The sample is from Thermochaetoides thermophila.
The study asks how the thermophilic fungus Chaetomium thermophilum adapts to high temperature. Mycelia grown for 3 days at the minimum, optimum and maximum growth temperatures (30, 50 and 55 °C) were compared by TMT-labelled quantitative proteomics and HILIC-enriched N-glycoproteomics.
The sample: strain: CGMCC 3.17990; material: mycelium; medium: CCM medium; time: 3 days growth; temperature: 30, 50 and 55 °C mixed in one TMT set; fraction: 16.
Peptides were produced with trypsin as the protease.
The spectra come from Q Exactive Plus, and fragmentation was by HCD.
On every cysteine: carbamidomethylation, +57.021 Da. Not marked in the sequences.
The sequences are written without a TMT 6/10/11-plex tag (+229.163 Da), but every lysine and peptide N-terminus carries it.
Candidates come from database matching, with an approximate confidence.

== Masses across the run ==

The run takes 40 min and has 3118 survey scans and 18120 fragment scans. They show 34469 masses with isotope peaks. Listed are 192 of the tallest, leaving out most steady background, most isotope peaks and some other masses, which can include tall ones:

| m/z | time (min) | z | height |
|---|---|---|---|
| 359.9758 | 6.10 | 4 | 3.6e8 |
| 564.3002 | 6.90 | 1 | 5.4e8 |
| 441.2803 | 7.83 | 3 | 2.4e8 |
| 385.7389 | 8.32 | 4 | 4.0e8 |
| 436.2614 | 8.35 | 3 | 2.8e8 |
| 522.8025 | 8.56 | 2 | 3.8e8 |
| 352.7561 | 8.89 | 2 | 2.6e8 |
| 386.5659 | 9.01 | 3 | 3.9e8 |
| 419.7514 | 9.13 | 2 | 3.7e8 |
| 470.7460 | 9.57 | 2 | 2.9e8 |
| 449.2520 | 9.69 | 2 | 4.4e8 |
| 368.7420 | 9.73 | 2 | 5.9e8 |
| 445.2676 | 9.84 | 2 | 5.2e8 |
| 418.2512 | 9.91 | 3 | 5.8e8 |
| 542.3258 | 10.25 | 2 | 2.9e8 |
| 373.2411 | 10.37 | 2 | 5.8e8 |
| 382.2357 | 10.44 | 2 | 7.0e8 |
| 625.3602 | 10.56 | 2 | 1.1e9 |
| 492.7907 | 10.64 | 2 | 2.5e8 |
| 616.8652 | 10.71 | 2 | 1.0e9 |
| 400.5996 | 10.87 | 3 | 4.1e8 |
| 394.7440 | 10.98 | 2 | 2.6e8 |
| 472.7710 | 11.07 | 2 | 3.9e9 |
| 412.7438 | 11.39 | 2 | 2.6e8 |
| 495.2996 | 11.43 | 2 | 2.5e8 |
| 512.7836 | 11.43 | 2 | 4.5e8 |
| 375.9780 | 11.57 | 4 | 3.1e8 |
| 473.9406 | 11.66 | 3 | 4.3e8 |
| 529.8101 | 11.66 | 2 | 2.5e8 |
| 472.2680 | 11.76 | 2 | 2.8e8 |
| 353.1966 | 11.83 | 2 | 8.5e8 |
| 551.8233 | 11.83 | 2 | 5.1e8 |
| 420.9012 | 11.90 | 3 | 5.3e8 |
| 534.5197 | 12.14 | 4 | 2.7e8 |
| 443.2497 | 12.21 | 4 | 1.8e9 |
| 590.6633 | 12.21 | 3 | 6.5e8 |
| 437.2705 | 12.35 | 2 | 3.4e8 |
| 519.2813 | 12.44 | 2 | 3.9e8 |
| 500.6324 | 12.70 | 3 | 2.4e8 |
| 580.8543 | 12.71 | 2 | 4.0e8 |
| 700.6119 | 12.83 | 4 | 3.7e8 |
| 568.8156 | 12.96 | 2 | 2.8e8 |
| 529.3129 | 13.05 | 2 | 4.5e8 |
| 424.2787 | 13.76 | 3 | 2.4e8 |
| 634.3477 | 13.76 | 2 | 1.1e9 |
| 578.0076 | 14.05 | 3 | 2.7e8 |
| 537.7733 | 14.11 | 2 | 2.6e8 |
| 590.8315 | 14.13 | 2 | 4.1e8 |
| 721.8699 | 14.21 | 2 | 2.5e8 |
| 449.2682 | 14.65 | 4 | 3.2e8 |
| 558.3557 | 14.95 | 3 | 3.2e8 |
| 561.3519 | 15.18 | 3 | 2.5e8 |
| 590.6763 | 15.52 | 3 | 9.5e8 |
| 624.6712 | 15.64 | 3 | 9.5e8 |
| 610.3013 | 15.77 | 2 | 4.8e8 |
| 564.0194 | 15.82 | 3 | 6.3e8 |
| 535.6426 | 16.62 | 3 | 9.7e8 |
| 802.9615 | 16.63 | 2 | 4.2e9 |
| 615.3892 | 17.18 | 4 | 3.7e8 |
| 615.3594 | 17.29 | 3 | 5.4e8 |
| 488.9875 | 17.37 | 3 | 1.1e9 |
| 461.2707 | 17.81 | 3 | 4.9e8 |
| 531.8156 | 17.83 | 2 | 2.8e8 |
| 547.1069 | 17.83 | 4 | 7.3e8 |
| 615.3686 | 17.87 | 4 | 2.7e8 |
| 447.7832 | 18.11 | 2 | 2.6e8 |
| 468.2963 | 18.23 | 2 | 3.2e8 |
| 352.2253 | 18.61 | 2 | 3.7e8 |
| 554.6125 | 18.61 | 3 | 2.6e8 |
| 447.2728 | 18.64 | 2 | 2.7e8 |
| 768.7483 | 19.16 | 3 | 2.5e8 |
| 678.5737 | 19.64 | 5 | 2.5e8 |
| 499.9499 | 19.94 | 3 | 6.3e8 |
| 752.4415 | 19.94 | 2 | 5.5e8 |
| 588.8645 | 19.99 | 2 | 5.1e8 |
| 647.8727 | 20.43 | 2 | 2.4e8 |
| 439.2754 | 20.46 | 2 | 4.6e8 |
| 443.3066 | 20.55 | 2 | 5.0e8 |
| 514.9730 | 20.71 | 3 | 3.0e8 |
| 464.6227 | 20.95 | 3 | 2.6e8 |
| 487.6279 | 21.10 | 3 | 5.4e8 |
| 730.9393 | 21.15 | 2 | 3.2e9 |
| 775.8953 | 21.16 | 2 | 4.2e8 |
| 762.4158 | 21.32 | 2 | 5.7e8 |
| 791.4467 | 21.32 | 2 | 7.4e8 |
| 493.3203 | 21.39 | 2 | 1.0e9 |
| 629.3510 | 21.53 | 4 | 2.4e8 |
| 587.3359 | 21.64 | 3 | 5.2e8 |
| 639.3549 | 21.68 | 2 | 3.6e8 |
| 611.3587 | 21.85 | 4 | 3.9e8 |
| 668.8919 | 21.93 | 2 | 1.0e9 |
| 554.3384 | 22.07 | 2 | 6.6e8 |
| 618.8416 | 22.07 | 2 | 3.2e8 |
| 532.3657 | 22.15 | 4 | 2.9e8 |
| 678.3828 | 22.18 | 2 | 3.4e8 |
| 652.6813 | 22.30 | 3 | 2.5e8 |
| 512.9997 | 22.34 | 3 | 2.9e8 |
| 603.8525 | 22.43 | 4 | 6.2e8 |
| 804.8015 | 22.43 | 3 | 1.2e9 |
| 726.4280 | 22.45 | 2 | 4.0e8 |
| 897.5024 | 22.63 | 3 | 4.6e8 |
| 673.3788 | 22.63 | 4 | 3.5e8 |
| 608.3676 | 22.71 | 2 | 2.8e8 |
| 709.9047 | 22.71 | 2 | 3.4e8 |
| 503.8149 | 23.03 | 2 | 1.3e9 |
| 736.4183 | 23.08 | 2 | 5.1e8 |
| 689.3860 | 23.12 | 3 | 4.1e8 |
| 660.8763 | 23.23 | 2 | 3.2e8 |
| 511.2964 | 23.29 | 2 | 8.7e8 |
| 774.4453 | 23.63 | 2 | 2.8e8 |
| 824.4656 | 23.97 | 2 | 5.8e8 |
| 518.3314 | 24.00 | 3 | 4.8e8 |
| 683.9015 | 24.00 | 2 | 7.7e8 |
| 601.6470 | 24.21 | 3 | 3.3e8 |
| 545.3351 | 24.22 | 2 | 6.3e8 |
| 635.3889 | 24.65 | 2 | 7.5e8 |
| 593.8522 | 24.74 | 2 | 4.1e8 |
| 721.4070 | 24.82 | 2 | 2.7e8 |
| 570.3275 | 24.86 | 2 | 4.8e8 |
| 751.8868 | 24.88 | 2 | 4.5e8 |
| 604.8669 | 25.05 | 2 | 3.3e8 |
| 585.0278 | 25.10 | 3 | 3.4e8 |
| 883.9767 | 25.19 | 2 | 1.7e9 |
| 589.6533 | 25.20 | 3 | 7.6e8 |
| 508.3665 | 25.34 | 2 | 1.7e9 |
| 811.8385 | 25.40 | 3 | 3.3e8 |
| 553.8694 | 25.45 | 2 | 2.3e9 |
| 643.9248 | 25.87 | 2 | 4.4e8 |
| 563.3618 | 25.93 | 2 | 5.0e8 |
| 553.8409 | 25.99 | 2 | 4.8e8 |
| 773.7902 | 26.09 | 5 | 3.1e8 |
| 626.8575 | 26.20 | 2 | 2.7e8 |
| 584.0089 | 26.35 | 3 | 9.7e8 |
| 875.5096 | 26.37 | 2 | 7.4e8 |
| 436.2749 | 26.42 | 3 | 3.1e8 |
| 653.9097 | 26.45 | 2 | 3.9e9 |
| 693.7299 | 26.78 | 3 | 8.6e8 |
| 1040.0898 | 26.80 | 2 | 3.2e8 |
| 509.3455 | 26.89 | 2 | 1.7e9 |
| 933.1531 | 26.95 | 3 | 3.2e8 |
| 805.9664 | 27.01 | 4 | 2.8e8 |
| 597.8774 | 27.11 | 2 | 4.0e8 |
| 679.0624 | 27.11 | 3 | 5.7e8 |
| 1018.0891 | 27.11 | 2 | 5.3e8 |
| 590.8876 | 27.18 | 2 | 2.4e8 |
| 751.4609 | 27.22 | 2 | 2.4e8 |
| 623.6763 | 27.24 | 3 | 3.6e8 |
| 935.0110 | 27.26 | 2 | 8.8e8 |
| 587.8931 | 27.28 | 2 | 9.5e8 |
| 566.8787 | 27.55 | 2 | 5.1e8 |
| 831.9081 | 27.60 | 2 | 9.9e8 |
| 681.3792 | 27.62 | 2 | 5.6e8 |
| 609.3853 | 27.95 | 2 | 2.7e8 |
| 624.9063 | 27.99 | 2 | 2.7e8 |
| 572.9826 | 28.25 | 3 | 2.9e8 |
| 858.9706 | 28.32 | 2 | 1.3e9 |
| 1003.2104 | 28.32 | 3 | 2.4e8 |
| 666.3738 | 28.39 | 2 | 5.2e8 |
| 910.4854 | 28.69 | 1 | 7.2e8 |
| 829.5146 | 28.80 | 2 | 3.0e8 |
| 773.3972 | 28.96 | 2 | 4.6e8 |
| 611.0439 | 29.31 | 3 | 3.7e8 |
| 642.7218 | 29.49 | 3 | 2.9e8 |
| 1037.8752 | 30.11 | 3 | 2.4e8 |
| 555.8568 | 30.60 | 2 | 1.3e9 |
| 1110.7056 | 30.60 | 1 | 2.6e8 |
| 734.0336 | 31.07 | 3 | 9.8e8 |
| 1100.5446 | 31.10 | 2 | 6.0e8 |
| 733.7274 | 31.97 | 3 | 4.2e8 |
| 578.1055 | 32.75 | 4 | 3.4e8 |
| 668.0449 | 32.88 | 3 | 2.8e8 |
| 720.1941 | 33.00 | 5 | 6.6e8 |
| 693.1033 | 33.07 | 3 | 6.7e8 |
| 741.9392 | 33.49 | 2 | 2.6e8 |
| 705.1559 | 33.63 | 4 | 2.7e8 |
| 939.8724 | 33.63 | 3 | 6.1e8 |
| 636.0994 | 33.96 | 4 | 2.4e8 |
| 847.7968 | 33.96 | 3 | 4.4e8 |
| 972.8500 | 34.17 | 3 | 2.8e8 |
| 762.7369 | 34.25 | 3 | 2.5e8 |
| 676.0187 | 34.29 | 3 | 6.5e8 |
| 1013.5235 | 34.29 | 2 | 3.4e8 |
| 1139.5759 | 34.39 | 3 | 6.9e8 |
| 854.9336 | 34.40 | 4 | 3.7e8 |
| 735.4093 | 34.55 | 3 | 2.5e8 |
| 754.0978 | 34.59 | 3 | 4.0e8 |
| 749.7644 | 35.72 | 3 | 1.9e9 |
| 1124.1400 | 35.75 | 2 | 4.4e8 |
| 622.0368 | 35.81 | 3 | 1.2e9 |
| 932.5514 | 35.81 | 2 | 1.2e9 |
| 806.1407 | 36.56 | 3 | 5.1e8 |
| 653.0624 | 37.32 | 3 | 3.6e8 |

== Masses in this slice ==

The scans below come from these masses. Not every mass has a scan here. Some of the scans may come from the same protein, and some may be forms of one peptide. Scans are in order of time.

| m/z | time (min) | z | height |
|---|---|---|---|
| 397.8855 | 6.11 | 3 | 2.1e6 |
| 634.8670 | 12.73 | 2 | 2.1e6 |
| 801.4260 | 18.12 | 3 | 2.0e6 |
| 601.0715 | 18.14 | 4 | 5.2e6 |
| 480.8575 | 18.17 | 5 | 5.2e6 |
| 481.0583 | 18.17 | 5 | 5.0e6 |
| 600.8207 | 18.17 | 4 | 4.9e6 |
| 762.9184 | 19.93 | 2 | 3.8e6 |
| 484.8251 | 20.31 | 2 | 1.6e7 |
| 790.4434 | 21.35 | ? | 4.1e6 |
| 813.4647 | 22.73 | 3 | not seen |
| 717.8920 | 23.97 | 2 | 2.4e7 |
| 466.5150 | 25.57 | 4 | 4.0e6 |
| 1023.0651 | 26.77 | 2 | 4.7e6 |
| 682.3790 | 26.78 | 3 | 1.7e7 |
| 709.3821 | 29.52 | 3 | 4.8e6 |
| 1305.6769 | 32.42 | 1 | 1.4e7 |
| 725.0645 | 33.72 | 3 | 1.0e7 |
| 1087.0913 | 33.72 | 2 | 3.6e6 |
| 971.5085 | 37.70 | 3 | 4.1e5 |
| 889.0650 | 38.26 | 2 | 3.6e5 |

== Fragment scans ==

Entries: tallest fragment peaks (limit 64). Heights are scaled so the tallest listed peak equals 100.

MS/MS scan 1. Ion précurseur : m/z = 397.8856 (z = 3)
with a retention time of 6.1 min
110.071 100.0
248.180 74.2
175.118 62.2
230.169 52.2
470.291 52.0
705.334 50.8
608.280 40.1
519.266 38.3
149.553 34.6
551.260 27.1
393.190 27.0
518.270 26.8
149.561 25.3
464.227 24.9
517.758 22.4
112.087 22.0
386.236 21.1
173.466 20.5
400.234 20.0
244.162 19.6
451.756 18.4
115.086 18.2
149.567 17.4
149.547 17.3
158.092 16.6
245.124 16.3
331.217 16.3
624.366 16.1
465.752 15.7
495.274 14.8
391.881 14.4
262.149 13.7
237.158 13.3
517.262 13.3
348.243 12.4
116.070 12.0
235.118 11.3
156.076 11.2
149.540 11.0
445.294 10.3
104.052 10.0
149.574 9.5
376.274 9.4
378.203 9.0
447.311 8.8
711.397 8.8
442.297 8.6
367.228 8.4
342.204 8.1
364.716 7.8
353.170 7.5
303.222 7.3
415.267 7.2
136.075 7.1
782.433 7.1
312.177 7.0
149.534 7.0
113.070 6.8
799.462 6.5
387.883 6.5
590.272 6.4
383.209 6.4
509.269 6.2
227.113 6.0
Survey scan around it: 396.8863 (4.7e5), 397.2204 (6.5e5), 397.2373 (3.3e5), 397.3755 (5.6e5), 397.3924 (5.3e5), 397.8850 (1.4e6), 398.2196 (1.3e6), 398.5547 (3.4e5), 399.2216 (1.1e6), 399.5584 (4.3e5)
Peak annotations:
104.052 imm M
112.087 imm R-NH3
158.092 y(1)-NH3
175.118 y(1)
230.169 whole tag
244.162 b(2)++
245.124 y(2)-NH3
262.149 y(2)
303.222 a(1)
331.217 b(1)
353.170 y(7)++
364.716 b(5)++
391.881 precursor-H2O+++
393.190 y(3)
400.234 b(6)++
464.227 y(4)
465.752 b(7)++
470.291 b(2)-NH3
509.269 b(8)++
551.260 y(5)
590.272 y(6)-H2O
608.280 y(6)
624.366 b(4)-NH3
705.334 y(7)
711.397 b(5)-NH3
782.433 b(6)-NH3
799.462 b(6)
Shortlist:
1. TRPGSAMSR	0.99

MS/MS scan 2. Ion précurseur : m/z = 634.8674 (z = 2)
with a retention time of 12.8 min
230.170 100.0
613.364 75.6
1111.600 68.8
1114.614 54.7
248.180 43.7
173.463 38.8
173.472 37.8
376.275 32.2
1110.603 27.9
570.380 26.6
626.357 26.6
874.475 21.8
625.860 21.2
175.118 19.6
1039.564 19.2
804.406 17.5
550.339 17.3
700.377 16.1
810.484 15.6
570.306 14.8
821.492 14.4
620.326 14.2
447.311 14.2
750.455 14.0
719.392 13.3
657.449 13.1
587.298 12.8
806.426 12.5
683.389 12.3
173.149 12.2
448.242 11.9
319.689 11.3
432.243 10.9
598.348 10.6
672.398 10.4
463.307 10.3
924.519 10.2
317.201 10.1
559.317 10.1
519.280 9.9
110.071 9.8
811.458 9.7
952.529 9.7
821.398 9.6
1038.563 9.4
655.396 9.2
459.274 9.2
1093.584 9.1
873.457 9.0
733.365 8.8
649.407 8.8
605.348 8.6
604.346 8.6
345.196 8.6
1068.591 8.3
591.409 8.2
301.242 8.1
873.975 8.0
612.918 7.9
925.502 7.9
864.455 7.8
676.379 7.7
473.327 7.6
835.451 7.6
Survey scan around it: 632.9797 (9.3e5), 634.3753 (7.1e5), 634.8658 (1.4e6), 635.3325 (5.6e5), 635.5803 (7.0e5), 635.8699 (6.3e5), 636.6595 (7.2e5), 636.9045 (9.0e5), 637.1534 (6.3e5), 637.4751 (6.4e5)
Peak annotations:
230.170 whole tag
317.201 b(1)
376.275 y(1)
448.242 b(2)
463.307 y(2)
519.280 b(3)
550.339 y(3)
620.326 b(4)
625.860 precursor-H2O++
626.357 precursor-NH3++
649.407 y(4)
719.392 b(5)
750.455 y(5)
806.426 b(6)
821.492 y(6)
952.529 y(7)
Shortlist:
1. SMATVSSK	0.99

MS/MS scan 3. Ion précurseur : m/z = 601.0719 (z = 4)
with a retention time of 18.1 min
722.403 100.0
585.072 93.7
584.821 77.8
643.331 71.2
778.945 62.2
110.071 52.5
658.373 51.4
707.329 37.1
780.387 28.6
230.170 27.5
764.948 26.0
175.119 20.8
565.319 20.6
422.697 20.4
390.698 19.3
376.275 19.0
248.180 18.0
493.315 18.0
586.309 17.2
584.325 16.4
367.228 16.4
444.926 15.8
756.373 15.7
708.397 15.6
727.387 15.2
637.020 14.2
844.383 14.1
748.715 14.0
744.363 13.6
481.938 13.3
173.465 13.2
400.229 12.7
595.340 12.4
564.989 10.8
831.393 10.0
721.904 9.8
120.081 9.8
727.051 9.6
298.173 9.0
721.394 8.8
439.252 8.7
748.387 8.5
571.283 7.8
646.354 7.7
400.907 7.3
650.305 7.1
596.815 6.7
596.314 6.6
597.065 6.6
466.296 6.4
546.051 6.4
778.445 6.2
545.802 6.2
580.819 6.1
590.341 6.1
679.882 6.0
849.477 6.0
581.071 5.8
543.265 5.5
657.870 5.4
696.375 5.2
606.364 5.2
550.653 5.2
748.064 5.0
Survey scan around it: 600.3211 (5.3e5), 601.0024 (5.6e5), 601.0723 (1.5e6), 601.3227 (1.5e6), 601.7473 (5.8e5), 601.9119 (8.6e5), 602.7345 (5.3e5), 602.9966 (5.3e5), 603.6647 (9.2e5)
Peak annotations:
110.071 imm H
120.081 imm F
175.119 y(1)
230.170 whole tag
298.173 b(3)++
367.228 b(1)
390.698 y(7)-CH4SO++
400.229 y(4)-CH4SO
400.907 b(6)+++
422.697 y(7)++
439.252 b(7)+++
466.296 b(2)
481.938 b(8)+++
543.265 y(9)++
565.319 b(10)+++
584.325 b(11)+++
584.821 precursor-CH4SO++++
585.072 precursor-CH4SO++++ isotope
586.309 y(5)-CH4SO
595.340 b(3)
596.314 precursor-H2O++++
643.331 y(6)-CH4SO
646.354 b(12)+++
650.305 y(5)
658.373 b(7)++
707.329 y(6)
722.403 b(8)++
778.945 b(9)++
780.387 y(7)-CH4SO
844.383 y(7)
Shortlist:
1. HVETFKDQIHGWM(ox)AAR isolated at M+1	0.95

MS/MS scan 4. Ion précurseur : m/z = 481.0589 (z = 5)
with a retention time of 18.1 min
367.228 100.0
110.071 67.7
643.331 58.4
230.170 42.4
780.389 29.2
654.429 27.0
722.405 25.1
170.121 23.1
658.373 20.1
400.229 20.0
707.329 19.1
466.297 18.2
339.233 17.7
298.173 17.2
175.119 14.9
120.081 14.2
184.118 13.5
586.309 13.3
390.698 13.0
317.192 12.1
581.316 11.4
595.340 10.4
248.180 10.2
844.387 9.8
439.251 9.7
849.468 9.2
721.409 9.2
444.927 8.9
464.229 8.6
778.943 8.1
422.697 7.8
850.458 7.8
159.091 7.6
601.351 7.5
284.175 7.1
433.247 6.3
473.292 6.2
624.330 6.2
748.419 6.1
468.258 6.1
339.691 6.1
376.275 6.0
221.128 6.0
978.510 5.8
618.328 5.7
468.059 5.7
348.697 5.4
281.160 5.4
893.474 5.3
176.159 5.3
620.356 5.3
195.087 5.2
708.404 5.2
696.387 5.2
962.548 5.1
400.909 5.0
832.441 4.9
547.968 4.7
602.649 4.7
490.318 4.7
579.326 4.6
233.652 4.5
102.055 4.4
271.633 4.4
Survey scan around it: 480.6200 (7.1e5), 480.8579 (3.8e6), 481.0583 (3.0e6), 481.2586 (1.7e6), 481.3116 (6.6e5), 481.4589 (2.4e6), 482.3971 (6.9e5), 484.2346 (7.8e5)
Peak annotations:
102.055 imm E
110.071 imm H
120.081 imm F
159.091 imm W
175.119 y(1)
184.118 b(1)++
195.087 int(HG)
230.170 whole tag
233.652 b(2)++
298.173 b(3)++
317.192 y(3)
339.233 a(1)
339.691 b(4)-H2O++
348.697 b(4)++
367.228 b(1)
390.698 y(7)-CH4SO++
400.229 y(4)-CH4SO
400.909 b(6)+++
422.697 y(7)++
439.251 b(7)+++
464.229 y(4)
466.297 b(2)
468.059 precursor-CH4SO^5
468.258 precursor-CH4SO^5 isotope
473.292 int(KD)
586.309 y(5)-CH4SO
595.340 b(3)
601.351 int(KDQ)
602.649 y(13)+++
620.356 int(FKD)
643.331 y(6)-CH4SO
658.373 b(7)++
696.387 b(4)
707.329 y(6)
721.409 int(TFKD)
722.405 b(8)++
748.419 int(FKDQ)
778.943 b(9)++
780.389 y(7)-CH4SO
844.387 y(7)
893.474 y(8)-CH4SO
Shortlist:
1. HVETFKDQIHGWM(ox)AAR isolated at M+1	0.98

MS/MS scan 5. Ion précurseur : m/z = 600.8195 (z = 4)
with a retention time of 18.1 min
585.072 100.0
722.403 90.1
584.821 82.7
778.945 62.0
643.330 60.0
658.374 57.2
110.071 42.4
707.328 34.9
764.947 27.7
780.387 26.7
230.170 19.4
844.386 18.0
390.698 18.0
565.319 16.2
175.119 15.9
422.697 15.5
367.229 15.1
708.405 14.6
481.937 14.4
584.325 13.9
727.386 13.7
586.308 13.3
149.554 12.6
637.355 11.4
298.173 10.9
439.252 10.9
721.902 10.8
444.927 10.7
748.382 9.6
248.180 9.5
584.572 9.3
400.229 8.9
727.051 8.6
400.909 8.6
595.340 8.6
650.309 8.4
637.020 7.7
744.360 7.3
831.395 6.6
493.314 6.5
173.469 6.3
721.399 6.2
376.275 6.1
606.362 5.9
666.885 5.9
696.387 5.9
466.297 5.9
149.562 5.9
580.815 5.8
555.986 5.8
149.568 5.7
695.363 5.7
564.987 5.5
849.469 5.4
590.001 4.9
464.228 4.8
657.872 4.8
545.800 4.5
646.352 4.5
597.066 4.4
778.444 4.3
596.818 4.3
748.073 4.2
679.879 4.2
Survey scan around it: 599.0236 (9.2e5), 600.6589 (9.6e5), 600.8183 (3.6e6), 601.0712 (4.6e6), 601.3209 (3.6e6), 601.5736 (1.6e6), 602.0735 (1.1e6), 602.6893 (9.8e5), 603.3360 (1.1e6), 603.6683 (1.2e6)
Peak annotations:
110.071 imm H
175.119 y(1)
230.170 whole tag
298.173 b(3)++
367.229 b(1)
390.698 y(7)-CH4SO++
400.229 y(4)-CH4SO
400.909 b(6)+++
422.697 y(7)++
439.252 b(7)+++
464.228 y(4)
466.297 b(2)
481.937 b(8)+++
565.319 b(10)+++
584.325 b(11)+++
584.821 precursor-CH4SO++++
585.072 precursor-CH4SO++++ isotope
586.308 y(5)-CH4SO
595.340 b(3)
643.330 y(6)-CH4SO
646.352 b(12)+++
650.309 y(5)
658.374 b(7)++
695.363 b(13)+++
696.387 b(4)
707.328 y(6)
722.403 b(8)++
778.945 b(9)++
780.387 y(7)-CH4SO
844.386 y(7)
Shortlist:
1. HVETFKDQIHGWM(ox)AAR	0.99

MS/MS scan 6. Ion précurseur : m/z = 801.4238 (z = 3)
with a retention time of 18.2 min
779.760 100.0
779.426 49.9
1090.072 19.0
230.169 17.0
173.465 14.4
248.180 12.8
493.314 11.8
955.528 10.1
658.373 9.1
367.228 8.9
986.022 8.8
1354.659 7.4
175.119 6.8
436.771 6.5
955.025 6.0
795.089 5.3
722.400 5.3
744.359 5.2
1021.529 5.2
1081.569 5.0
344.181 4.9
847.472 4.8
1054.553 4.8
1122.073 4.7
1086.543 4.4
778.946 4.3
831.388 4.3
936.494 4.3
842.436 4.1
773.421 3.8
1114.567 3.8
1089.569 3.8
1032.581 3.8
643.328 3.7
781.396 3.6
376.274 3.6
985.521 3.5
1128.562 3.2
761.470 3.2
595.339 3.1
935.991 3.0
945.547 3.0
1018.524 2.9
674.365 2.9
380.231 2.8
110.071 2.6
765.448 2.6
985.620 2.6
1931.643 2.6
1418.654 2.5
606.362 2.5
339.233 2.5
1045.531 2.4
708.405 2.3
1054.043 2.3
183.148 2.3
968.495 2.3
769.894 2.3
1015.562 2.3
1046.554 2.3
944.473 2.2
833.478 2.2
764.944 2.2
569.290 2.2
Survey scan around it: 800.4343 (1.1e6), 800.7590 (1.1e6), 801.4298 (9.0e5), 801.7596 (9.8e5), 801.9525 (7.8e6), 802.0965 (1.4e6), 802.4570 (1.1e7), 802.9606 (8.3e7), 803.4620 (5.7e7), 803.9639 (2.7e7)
Peak annotations:
110.071 imm H
175.119 y(1)
230.169 whole tag
339.233 a(1)
367.228 b(1)
595.339 b(3)
643.328 y(6)-CH4SO
658.373 b(7)++
722.400 b(8)++
778.946 b(9)++
779.426 precursor-CH4SO+++
779.760 precursor-CH4SO+++ isotope
795.089 precursor-NH3+++
847.472 b(10)++
1021.529 y(9)-CH4SO
Shortlist:
1. HVETFKDQIHGWM(ox)AAR isolated at M+2	0.70

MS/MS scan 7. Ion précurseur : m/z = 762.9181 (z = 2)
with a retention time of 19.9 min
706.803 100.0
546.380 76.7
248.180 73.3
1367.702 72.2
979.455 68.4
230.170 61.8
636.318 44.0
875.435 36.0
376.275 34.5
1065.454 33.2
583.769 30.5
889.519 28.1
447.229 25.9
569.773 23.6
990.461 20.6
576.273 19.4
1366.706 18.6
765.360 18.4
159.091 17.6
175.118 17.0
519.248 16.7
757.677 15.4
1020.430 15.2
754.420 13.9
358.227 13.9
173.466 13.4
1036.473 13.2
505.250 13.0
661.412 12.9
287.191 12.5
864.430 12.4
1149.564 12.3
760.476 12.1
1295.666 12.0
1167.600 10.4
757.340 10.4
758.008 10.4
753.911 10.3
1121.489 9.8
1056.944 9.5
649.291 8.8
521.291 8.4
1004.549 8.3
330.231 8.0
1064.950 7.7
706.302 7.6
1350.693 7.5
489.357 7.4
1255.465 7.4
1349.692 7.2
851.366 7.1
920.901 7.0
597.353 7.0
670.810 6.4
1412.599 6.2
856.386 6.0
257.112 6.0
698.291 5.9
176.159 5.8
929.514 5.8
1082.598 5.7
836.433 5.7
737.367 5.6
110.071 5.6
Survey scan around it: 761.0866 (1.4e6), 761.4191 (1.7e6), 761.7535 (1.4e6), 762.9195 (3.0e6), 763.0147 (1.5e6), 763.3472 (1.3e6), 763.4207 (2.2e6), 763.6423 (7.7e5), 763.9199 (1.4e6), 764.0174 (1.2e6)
Peak annotations:
230.170 whole tag
287.191 b(1)
330.231 a(2)
358.227 b(2)
376.275 y(1)
489.357 y(2)
521.291 b(3)
546.380 y(3)
636.318 b(4)
661.412 y(4)
737.367 a(5)
753.911 precursor-H2O++
760.476 y(5)
765.360 b(5)
836.433 a(6)
864.430 b(6)
889.519 y(6)
979.455 b(7)
1004.549 y(7)
1036.473 b(8)
1149.564 b(9)
1167.600 y(8)
Shortlist:
1. GAYDEVDGLK	0.99

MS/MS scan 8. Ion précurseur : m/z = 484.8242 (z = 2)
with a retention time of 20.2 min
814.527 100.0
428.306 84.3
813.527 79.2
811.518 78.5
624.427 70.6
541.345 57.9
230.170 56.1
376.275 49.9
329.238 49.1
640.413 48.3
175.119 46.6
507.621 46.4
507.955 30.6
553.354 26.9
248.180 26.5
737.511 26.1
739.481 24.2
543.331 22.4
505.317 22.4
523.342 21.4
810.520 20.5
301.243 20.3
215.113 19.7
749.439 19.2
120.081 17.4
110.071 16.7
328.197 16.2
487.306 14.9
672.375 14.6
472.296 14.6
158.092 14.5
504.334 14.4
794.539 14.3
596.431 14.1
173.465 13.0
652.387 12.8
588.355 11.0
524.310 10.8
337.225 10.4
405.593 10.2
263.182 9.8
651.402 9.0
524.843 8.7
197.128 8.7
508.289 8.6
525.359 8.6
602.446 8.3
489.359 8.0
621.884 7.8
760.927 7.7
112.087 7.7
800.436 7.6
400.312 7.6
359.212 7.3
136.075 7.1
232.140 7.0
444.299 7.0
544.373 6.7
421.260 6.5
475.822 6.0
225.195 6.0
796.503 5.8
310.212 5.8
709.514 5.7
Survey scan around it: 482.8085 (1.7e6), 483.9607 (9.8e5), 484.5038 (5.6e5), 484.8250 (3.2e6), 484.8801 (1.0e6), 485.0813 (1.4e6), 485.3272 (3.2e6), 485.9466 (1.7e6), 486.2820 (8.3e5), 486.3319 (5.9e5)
Peak annotations:
112.087 imm R-NH3
158.092 y(1)-NH3
175.119 y(1)
215.113 y(2)-NH3
230.170 whole tag
232.140 y(2)
301.243 a(1)
310.212 int(PVL)
328.197 y(3)-NH3
329.238 b(1)
400.312 a(2)
428.306 b(2)
475.822 precursor-H2O++
525.359 b(3)
541.345 y(5)
596.431 a(4)
624.427 b(4)
640.413 y(6)
709.514 a(5)
737.511 b(5)
794.539 b(6)
Shortlist:
1. VVPVLGR	0.99
Likely also present: ELAEQFQK/3 at m/z 484.28, with y(1) 376.275, b(2) 472.296, y(2) 504.334, b(3) 543.331, y(3) 651.402, b(4) 672.375, b(5) 800.436

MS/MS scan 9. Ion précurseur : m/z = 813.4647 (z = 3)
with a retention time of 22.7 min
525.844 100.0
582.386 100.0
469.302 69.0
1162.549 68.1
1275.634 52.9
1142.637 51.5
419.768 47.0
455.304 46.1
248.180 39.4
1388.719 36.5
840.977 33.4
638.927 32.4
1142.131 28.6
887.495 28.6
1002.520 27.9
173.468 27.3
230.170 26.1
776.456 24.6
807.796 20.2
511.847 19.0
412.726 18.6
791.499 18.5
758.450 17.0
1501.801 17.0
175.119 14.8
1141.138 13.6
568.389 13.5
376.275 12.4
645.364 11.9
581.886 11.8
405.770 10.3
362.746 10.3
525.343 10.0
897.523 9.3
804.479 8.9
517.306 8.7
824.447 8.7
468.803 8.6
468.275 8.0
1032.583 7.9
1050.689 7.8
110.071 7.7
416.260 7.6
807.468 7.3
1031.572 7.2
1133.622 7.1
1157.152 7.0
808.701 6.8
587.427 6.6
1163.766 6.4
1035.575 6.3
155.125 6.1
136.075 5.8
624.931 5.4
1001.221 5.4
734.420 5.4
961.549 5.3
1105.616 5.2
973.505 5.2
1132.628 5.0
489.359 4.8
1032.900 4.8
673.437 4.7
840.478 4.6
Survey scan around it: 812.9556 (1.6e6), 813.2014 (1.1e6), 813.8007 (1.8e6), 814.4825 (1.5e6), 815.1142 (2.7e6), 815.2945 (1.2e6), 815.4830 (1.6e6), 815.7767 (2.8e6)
Peak annotations:
110.071 imm H
175.119 y(1)
230.170 whole tag
362.746 b(2)++
416.260 y(4)
419.768 b(3)++
469.302 b(4)++
517.306 y(5)
525.844 b(5)++
582.386 b(6)++
587.427 b(1)
638.927 b(7)++
645.364 y(6)
758.450 y(7)
776.456 b(9)++
807.468 precursor-H2O+++
807.796 precursor-NH3+++
840.977 b(10)++
887.495 y(8)
897.523 b(11)++
961.549 b(12)++
1002.520 y(9)
1031.572 b(14)-H2O++
1050.689 b(5)
1162.549 y(10)
1163.766 b(6)
1275.634 y(11)
1388.719 y(12)
1501.801 y(13)
Shortlist:
1. KHNVLLICDEIQTGIAR	0.99

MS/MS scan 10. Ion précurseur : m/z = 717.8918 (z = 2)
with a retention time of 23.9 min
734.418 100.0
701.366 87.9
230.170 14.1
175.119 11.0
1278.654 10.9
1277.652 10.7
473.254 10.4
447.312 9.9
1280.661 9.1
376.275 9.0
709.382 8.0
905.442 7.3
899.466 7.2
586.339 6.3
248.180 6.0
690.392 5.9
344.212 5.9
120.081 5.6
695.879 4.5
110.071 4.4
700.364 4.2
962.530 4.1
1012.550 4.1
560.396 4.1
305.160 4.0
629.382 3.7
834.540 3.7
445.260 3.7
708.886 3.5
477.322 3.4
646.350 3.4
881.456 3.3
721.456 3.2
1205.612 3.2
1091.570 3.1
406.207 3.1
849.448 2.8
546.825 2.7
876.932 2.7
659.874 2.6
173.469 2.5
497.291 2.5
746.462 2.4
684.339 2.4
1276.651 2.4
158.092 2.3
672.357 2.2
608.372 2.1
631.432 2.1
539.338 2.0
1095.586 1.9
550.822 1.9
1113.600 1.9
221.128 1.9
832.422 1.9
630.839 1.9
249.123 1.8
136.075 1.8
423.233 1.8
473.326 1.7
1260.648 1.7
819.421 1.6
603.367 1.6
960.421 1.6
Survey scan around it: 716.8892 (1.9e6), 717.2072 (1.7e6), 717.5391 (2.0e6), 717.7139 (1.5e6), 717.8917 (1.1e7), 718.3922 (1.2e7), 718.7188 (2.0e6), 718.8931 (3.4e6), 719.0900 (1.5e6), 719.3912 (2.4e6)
Peak annotations:
120.081 imm F
158.092 y(1)-NH3
175.119 y(1)
221.128 int(TF-CO)
230.170 whole tag
249.123 int(TF)
305.160 y(2)-NH3
344.212 b(1)
406.207 y(3)-NH3
423.233 y(3)
445.260 a(2)
473.254 b(2)
586.339 b(3)
684.339 b(4)-NH3
701.366 b(4)
708.886 precursor-H2O++
709.382 precursor-NH3++
734.418 y(6)
832.422 y(7)-NH3
849.448 y(7)
881.456 b(6)-H2O
899.466 b(6)
962.530 y(8)
1012.550 b(7)
1091.570 y(9)
1095.586 b(8)-H2O
1113.600 b(8)
Shortlist:
1. NELDPTLTFR	0.99

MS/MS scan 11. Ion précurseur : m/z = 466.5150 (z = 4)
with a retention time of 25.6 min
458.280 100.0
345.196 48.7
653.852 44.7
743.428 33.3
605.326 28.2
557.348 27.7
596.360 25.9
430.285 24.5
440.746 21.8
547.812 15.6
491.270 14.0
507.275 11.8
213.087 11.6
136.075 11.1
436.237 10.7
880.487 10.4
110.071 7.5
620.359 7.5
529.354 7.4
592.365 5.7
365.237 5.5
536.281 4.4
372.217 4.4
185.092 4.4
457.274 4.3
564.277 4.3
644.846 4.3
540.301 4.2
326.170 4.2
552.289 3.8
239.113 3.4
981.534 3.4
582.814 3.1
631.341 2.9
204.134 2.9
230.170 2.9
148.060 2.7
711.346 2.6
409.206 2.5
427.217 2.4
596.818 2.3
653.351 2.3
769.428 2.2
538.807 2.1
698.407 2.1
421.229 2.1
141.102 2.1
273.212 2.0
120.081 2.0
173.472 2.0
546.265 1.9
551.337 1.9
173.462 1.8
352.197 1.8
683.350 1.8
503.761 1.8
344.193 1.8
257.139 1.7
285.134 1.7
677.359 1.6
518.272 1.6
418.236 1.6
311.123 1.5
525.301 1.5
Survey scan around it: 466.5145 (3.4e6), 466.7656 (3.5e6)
Peak annotations: no ion series assigned
Shortlist: unidentified

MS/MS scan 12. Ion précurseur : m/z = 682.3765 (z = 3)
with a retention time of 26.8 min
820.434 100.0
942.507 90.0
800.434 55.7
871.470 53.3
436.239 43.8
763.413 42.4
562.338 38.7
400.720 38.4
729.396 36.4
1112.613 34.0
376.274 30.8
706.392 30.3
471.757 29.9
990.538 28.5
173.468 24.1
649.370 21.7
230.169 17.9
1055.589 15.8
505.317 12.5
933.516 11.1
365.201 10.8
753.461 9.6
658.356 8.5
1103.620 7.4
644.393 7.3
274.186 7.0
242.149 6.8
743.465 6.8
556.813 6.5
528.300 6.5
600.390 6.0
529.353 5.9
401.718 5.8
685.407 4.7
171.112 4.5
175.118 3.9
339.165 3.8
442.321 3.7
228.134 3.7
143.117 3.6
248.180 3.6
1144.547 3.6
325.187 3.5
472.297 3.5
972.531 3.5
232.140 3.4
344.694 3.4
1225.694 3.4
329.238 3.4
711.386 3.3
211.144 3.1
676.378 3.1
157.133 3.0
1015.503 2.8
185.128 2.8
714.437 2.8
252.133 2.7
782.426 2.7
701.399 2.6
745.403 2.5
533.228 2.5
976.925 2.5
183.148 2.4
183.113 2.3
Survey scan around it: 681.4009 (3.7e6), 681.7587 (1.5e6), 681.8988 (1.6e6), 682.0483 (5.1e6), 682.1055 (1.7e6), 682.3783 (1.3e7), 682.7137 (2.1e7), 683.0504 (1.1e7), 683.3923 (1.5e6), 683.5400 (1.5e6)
Peak annotations:
143.117 int(LG-CO)
157.133 int(AL-CO)
171.112 int(LG)
185.128 int(AL)
228.134 int(GLG)
230.169 whole tag
242.149 int(ALG)
325.187 y(4)++
344.694 y(5)-H2O++
376.274 y(1)
401.718 y(7)-H2O++
472.297 b(2)
505.317 y(2)
562.338 y(3)
649.370 y(4)
658.356 b(4)
676.378 precursor-H2O+++
701.399 a(5)
706.392 y(5)
711.386 b(5)-H2O
729.396 b(5)
745.403 y(6)-H2O
763.413 y(6)
782.426 b(6)-H2O
800.434 b(6)
820.434 y(7)
871.470 b(7)
933.516 y(8)
942.507 b(8)
972.531 y(9)-H2O
990.538 y(9)
1055.589 b(9)
1103.620 y(10)
1112.613 b(10)
1225.694 b(11)
Shortlist:
1. LEEGAAAALGLGGGSGEK	0.99

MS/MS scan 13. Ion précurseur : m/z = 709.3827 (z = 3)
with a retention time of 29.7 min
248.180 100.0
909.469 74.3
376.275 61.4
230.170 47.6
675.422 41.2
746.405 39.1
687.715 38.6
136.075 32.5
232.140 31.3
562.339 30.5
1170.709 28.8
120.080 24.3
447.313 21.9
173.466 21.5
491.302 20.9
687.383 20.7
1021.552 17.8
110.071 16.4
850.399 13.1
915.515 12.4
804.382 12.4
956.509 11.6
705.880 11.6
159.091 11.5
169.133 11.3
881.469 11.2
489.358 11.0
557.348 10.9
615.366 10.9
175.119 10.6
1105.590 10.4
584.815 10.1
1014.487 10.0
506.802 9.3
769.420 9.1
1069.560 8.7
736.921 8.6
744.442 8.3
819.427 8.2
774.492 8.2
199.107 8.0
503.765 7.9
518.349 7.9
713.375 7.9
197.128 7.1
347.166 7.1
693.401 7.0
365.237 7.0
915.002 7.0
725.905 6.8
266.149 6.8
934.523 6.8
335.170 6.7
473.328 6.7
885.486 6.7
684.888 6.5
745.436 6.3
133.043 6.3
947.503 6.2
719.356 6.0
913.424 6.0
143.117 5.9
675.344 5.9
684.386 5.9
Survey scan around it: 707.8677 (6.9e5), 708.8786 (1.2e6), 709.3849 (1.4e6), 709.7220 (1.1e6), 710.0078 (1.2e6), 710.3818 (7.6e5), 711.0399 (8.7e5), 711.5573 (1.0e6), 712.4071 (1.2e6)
Peak annotations:
133.043 imm C(cam)
136.075 imm Y
230.170 whole tag
376.275 y(1)
473.328 a(3)
491.302 y(2)
562.339 y(3)
615.366 b(5)
675.422 y(4)
746.405 b(6)
774.492 y(5)
881.469 a(7)
909.469 b(7)
934.523 y(6)
1021.552 y(7)
1105.590 b(9)
Shortlist:
1. AISGGMYPVSCVLADK	0.99

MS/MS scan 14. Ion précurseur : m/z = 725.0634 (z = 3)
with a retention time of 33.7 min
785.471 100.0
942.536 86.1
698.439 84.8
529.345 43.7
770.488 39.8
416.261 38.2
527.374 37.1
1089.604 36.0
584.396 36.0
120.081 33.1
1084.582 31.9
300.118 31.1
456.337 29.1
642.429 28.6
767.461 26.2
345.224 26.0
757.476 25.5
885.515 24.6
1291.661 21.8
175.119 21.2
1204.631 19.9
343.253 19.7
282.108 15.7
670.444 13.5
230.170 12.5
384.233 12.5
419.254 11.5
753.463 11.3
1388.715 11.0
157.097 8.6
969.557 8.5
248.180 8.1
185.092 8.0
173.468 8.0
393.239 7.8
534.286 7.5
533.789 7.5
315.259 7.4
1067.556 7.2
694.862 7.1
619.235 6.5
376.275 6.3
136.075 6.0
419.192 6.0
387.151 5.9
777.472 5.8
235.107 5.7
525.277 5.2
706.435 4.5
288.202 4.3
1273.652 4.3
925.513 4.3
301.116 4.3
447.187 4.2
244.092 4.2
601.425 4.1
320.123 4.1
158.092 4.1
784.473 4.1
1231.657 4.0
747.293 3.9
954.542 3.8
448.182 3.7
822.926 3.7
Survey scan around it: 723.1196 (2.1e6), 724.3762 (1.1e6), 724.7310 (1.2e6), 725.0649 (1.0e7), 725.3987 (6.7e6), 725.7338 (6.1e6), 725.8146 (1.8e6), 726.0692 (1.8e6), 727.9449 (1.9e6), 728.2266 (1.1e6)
Peak annotations:
120.081 imm F
157.097 int(SP-CO)
158.092 y(1)-NH3
175.119 y(1)
185.092 int(SP)
230.170 whole tag
244.092 int(DQ)
282.108 int(PSD-H2O)
288.202 y(2)
300.118 int(PSD)
301.116 int(GDQ)
315.259 a(1)
320.123 int(DFG)
343.253 b(1)
345.224 y(3)
387.151 int(SPSD)
416.261 y(4)
447.187 int(PSDF)
448.182 int(FGDQ)
456.337 b(2)
527.374 b(3)
529.345 y(5)
584.396 b(4)
619.235 int(PSDFGD)
642.429 y(6)
670.444 a(5)
694.862 y(13)++
698.439 b(5)
753.463 y(7)-NH3
757.476 a(6)
767.461 b(6)-H2O
770.488 y(7)
785.471 b(6)
885.515 y(8)
925.513 y(9)-NH3
942.536 y(9)
969.557 b(8)
1067.556 b(9)-NH3
1084.582 b(9)
1089.604 y(10)
1204.631 y(11)
1231.657 b(10)
1273.652 y(12)-H2O
1291.661 y(12)
1388.715 y(13)
Shortlist:
1. ILAGNSPSDFGDQLLAGLR	0.99

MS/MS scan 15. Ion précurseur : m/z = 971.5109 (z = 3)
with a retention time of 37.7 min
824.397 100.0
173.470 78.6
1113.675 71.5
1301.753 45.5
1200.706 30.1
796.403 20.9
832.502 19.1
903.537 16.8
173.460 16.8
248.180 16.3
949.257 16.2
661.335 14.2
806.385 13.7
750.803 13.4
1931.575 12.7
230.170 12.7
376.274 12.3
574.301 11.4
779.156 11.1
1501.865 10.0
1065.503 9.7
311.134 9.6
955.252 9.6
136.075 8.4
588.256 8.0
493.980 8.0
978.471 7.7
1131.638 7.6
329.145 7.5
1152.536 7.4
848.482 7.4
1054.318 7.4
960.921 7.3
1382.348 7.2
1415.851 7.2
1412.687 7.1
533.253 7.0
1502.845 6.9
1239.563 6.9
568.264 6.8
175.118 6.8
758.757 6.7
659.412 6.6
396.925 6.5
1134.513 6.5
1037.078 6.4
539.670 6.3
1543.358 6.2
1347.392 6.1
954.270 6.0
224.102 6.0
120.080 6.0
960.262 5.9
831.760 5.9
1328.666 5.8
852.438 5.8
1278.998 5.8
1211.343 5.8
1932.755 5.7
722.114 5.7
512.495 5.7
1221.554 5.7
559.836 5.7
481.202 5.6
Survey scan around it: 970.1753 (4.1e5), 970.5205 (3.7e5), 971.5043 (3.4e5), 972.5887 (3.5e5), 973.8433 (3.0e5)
Peak annotations:
120.080 imm F
136.075 imm Y
175.118 y(1)
230.170 whole tag
329.145 int(PGSS)
574.301 b(4)
661.335 b(5)
796.403 a(6)
806.385 b(6)-H2O
824.397 b(6)
832.502 y(7)
903.537 y(8)
978.471 b(8)
1065.503 b(9)
1113.675 y(10)
1134.513 b(10)-H2O
1152.536 b(10)
1200.706 y(11)
1221.554 b(11)-H2O
1239.563 b(11)
1301.753 y(12)
1501.865 y(14)
Shortlist:
1. AASDSYPGSSSTASLTSPLAGLLNFLR	0.99

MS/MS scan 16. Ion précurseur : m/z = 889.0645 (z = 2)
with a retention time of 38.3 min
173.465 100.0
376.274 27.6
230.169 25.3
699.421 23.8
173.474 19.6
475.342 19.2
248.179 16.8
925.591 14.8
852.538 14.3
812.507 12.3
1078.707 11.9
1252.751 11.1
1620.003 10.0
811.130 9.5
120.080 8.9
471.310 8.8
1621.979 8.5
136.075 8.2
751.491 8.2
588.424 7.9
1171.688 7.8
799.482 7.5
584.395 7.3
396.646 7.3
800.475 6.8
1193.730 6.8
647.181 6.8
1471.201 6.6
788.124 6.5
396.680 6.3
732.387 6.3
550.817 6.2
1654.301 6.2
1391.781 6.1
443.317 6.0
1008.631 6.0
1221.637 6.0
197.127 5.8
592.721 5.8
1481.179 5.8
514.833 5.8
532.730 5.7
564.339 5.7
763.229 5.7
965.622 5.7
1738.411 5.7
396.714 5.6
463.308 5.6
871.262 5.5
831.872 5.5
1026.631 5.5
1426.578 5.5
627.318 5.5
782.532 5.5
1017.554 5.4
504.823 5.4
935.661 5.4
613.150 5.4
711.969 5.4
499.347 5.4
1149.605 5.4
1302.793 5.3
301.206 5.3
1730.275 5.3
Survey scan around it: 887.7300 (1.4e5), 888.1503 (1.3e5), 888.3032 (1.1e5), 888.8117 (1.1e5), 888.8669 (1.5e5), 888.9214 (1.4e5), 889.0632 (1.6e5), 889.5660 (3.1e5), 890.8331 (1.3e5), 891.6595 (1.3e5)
Peak annotations:
136.075 imm Y
230.169 whole tag
301.206 b(1)
376.274 y(1)
443.317 a(3)
471.310 b(3)
475.342 y(2)
584.395 b(4)
588.424 y(3)
699.421 b(5)
751.491 y(4)
812.507 b(6)
852.538 y(5)
925.591 b(7)
965.622 y(6)
1008.631 b(8)-H2O
1026.631 b(8)
1078.707 y(7)
1171.688 b(9)-H2O
1193.730 y(8)
1302.793 b(10)
Shortlist:
1. AGLIDLLTYIVK	0.99

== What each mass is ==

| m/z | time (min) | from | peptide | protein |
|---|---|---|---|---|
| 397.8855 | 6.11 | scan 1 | TRPGSAMSR | TOG domain-containing protein (G0S5U1) |
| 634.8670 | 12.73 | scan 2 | SMATVSSK | TOG domain-containing protein (G0S5U1) |
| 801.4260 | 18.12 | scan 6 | HVETFKDQIHGWM(ox)AAR isolated at M+2 (uncertain) | Dienelactone hydrolase domain-containing protein (G0S1E4), if the peptide is right |
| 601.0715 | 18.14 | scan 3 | HVETFKDQIHGWM(ox)AAR isolated at M+1 | Dienelactone hydrolase domain-containing protein (G0S1E4) |
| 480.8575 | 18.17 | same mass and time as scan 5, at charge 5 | HVETFKDQIHGWM(ox)AAR | Dienelactone hydrolase domain-containing protein (G0S1E4) |
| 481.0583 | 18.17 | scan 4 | HVETFKDQIHGWM(ox)AAR isolated at M+1 | Dienelactone hydrolase domain-containing protein (G0S1E4) |
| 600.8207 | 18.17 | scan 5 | HVETFKDQIHGWM(ox)AAR | Dienelactone hydrolase domain-containing protein (G0S1E4) |
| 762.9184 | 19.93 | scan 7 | GAYDEVDGLK | Dienelactone hydrolase domain-containing protein (G0S1E4) |
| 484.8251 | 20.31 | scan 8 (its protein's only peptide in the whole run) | VVPVLGR | Peptidase A1 domain-containing protein (G0SBG0) (rests on one peptide) |
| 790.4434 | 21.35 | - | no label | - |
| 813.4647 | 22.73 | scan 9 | KHNVLLICDEIQTGIAR | Ornithine aminotransferase (G0SFI4) |
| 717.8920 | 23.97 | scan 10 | NELDPTLTFR | Succinate dehydrogenase [ubiquinone] iron-sulfur subunit, mitochondrial (G0SBU7) |
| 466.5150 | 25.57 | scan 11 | no label | - |
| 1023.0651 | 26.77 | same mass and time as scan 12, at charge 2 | LEEGAAAALGLGGGSGEK | Thioredoxin domain-containing protein (G0S8L0) |
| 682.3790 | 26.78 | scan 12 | LEEGAAAALGLGGGSGEK | Thioredoxin domain-containing protein (G0S8L0) |
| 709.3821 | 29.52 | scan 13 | AISGGMYPVSCVLADK | Ornithine aminotransferase (G0SFI4) |
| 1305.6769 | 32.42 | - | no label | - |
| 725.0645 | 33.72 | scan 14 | ILAGNSPSDFGDQLLAGLR | TOG domain-containing protein (G0S5U1) |
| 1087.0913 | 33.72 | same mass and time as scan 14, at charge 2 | ILAGNSPSDFGDQLLAGLR | TOG domain-containing protein (G0S5U1) |
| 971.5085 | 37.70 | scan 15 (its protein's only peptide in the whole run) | AASDSYPGSSSTASLTSPLAGLLNFLR | DUF676 domain-containing protein (G0S5U7) (rests on one peptide) |
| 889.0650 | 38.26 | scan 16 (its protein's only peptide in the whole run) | AGLIDLLTYIVK | Protein kinase domain-containing protein (G0SHN5) (rests on one peptide) |

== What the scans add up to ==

- Scans 1, 2 and 14: 3 peptides of TOG domain-containing protein (CTHT_0033610, G0S5U1, Chaetomium thermophilum). These scans cover residues 315-333, 552-559 and 564-572 of its 976 residues.
- Scans 3, 4, 5 and 7: 2 peptides of Dienelactone hydrolase domain-containing protein (CTHT_0013300, G0S1E4, Chaetomium thermophilum). These scans cover residues 115-124 and 299-314 of its 347 residues. Scan 6 may belong here too.
- Scans 9 and 13: 2 peptides of Ornithine aminotransferase (CTHT_0070940, G0SFI4, Chaetomium thermophilum). These scans cover residues 252-268 and 290-305 of its 447 residues.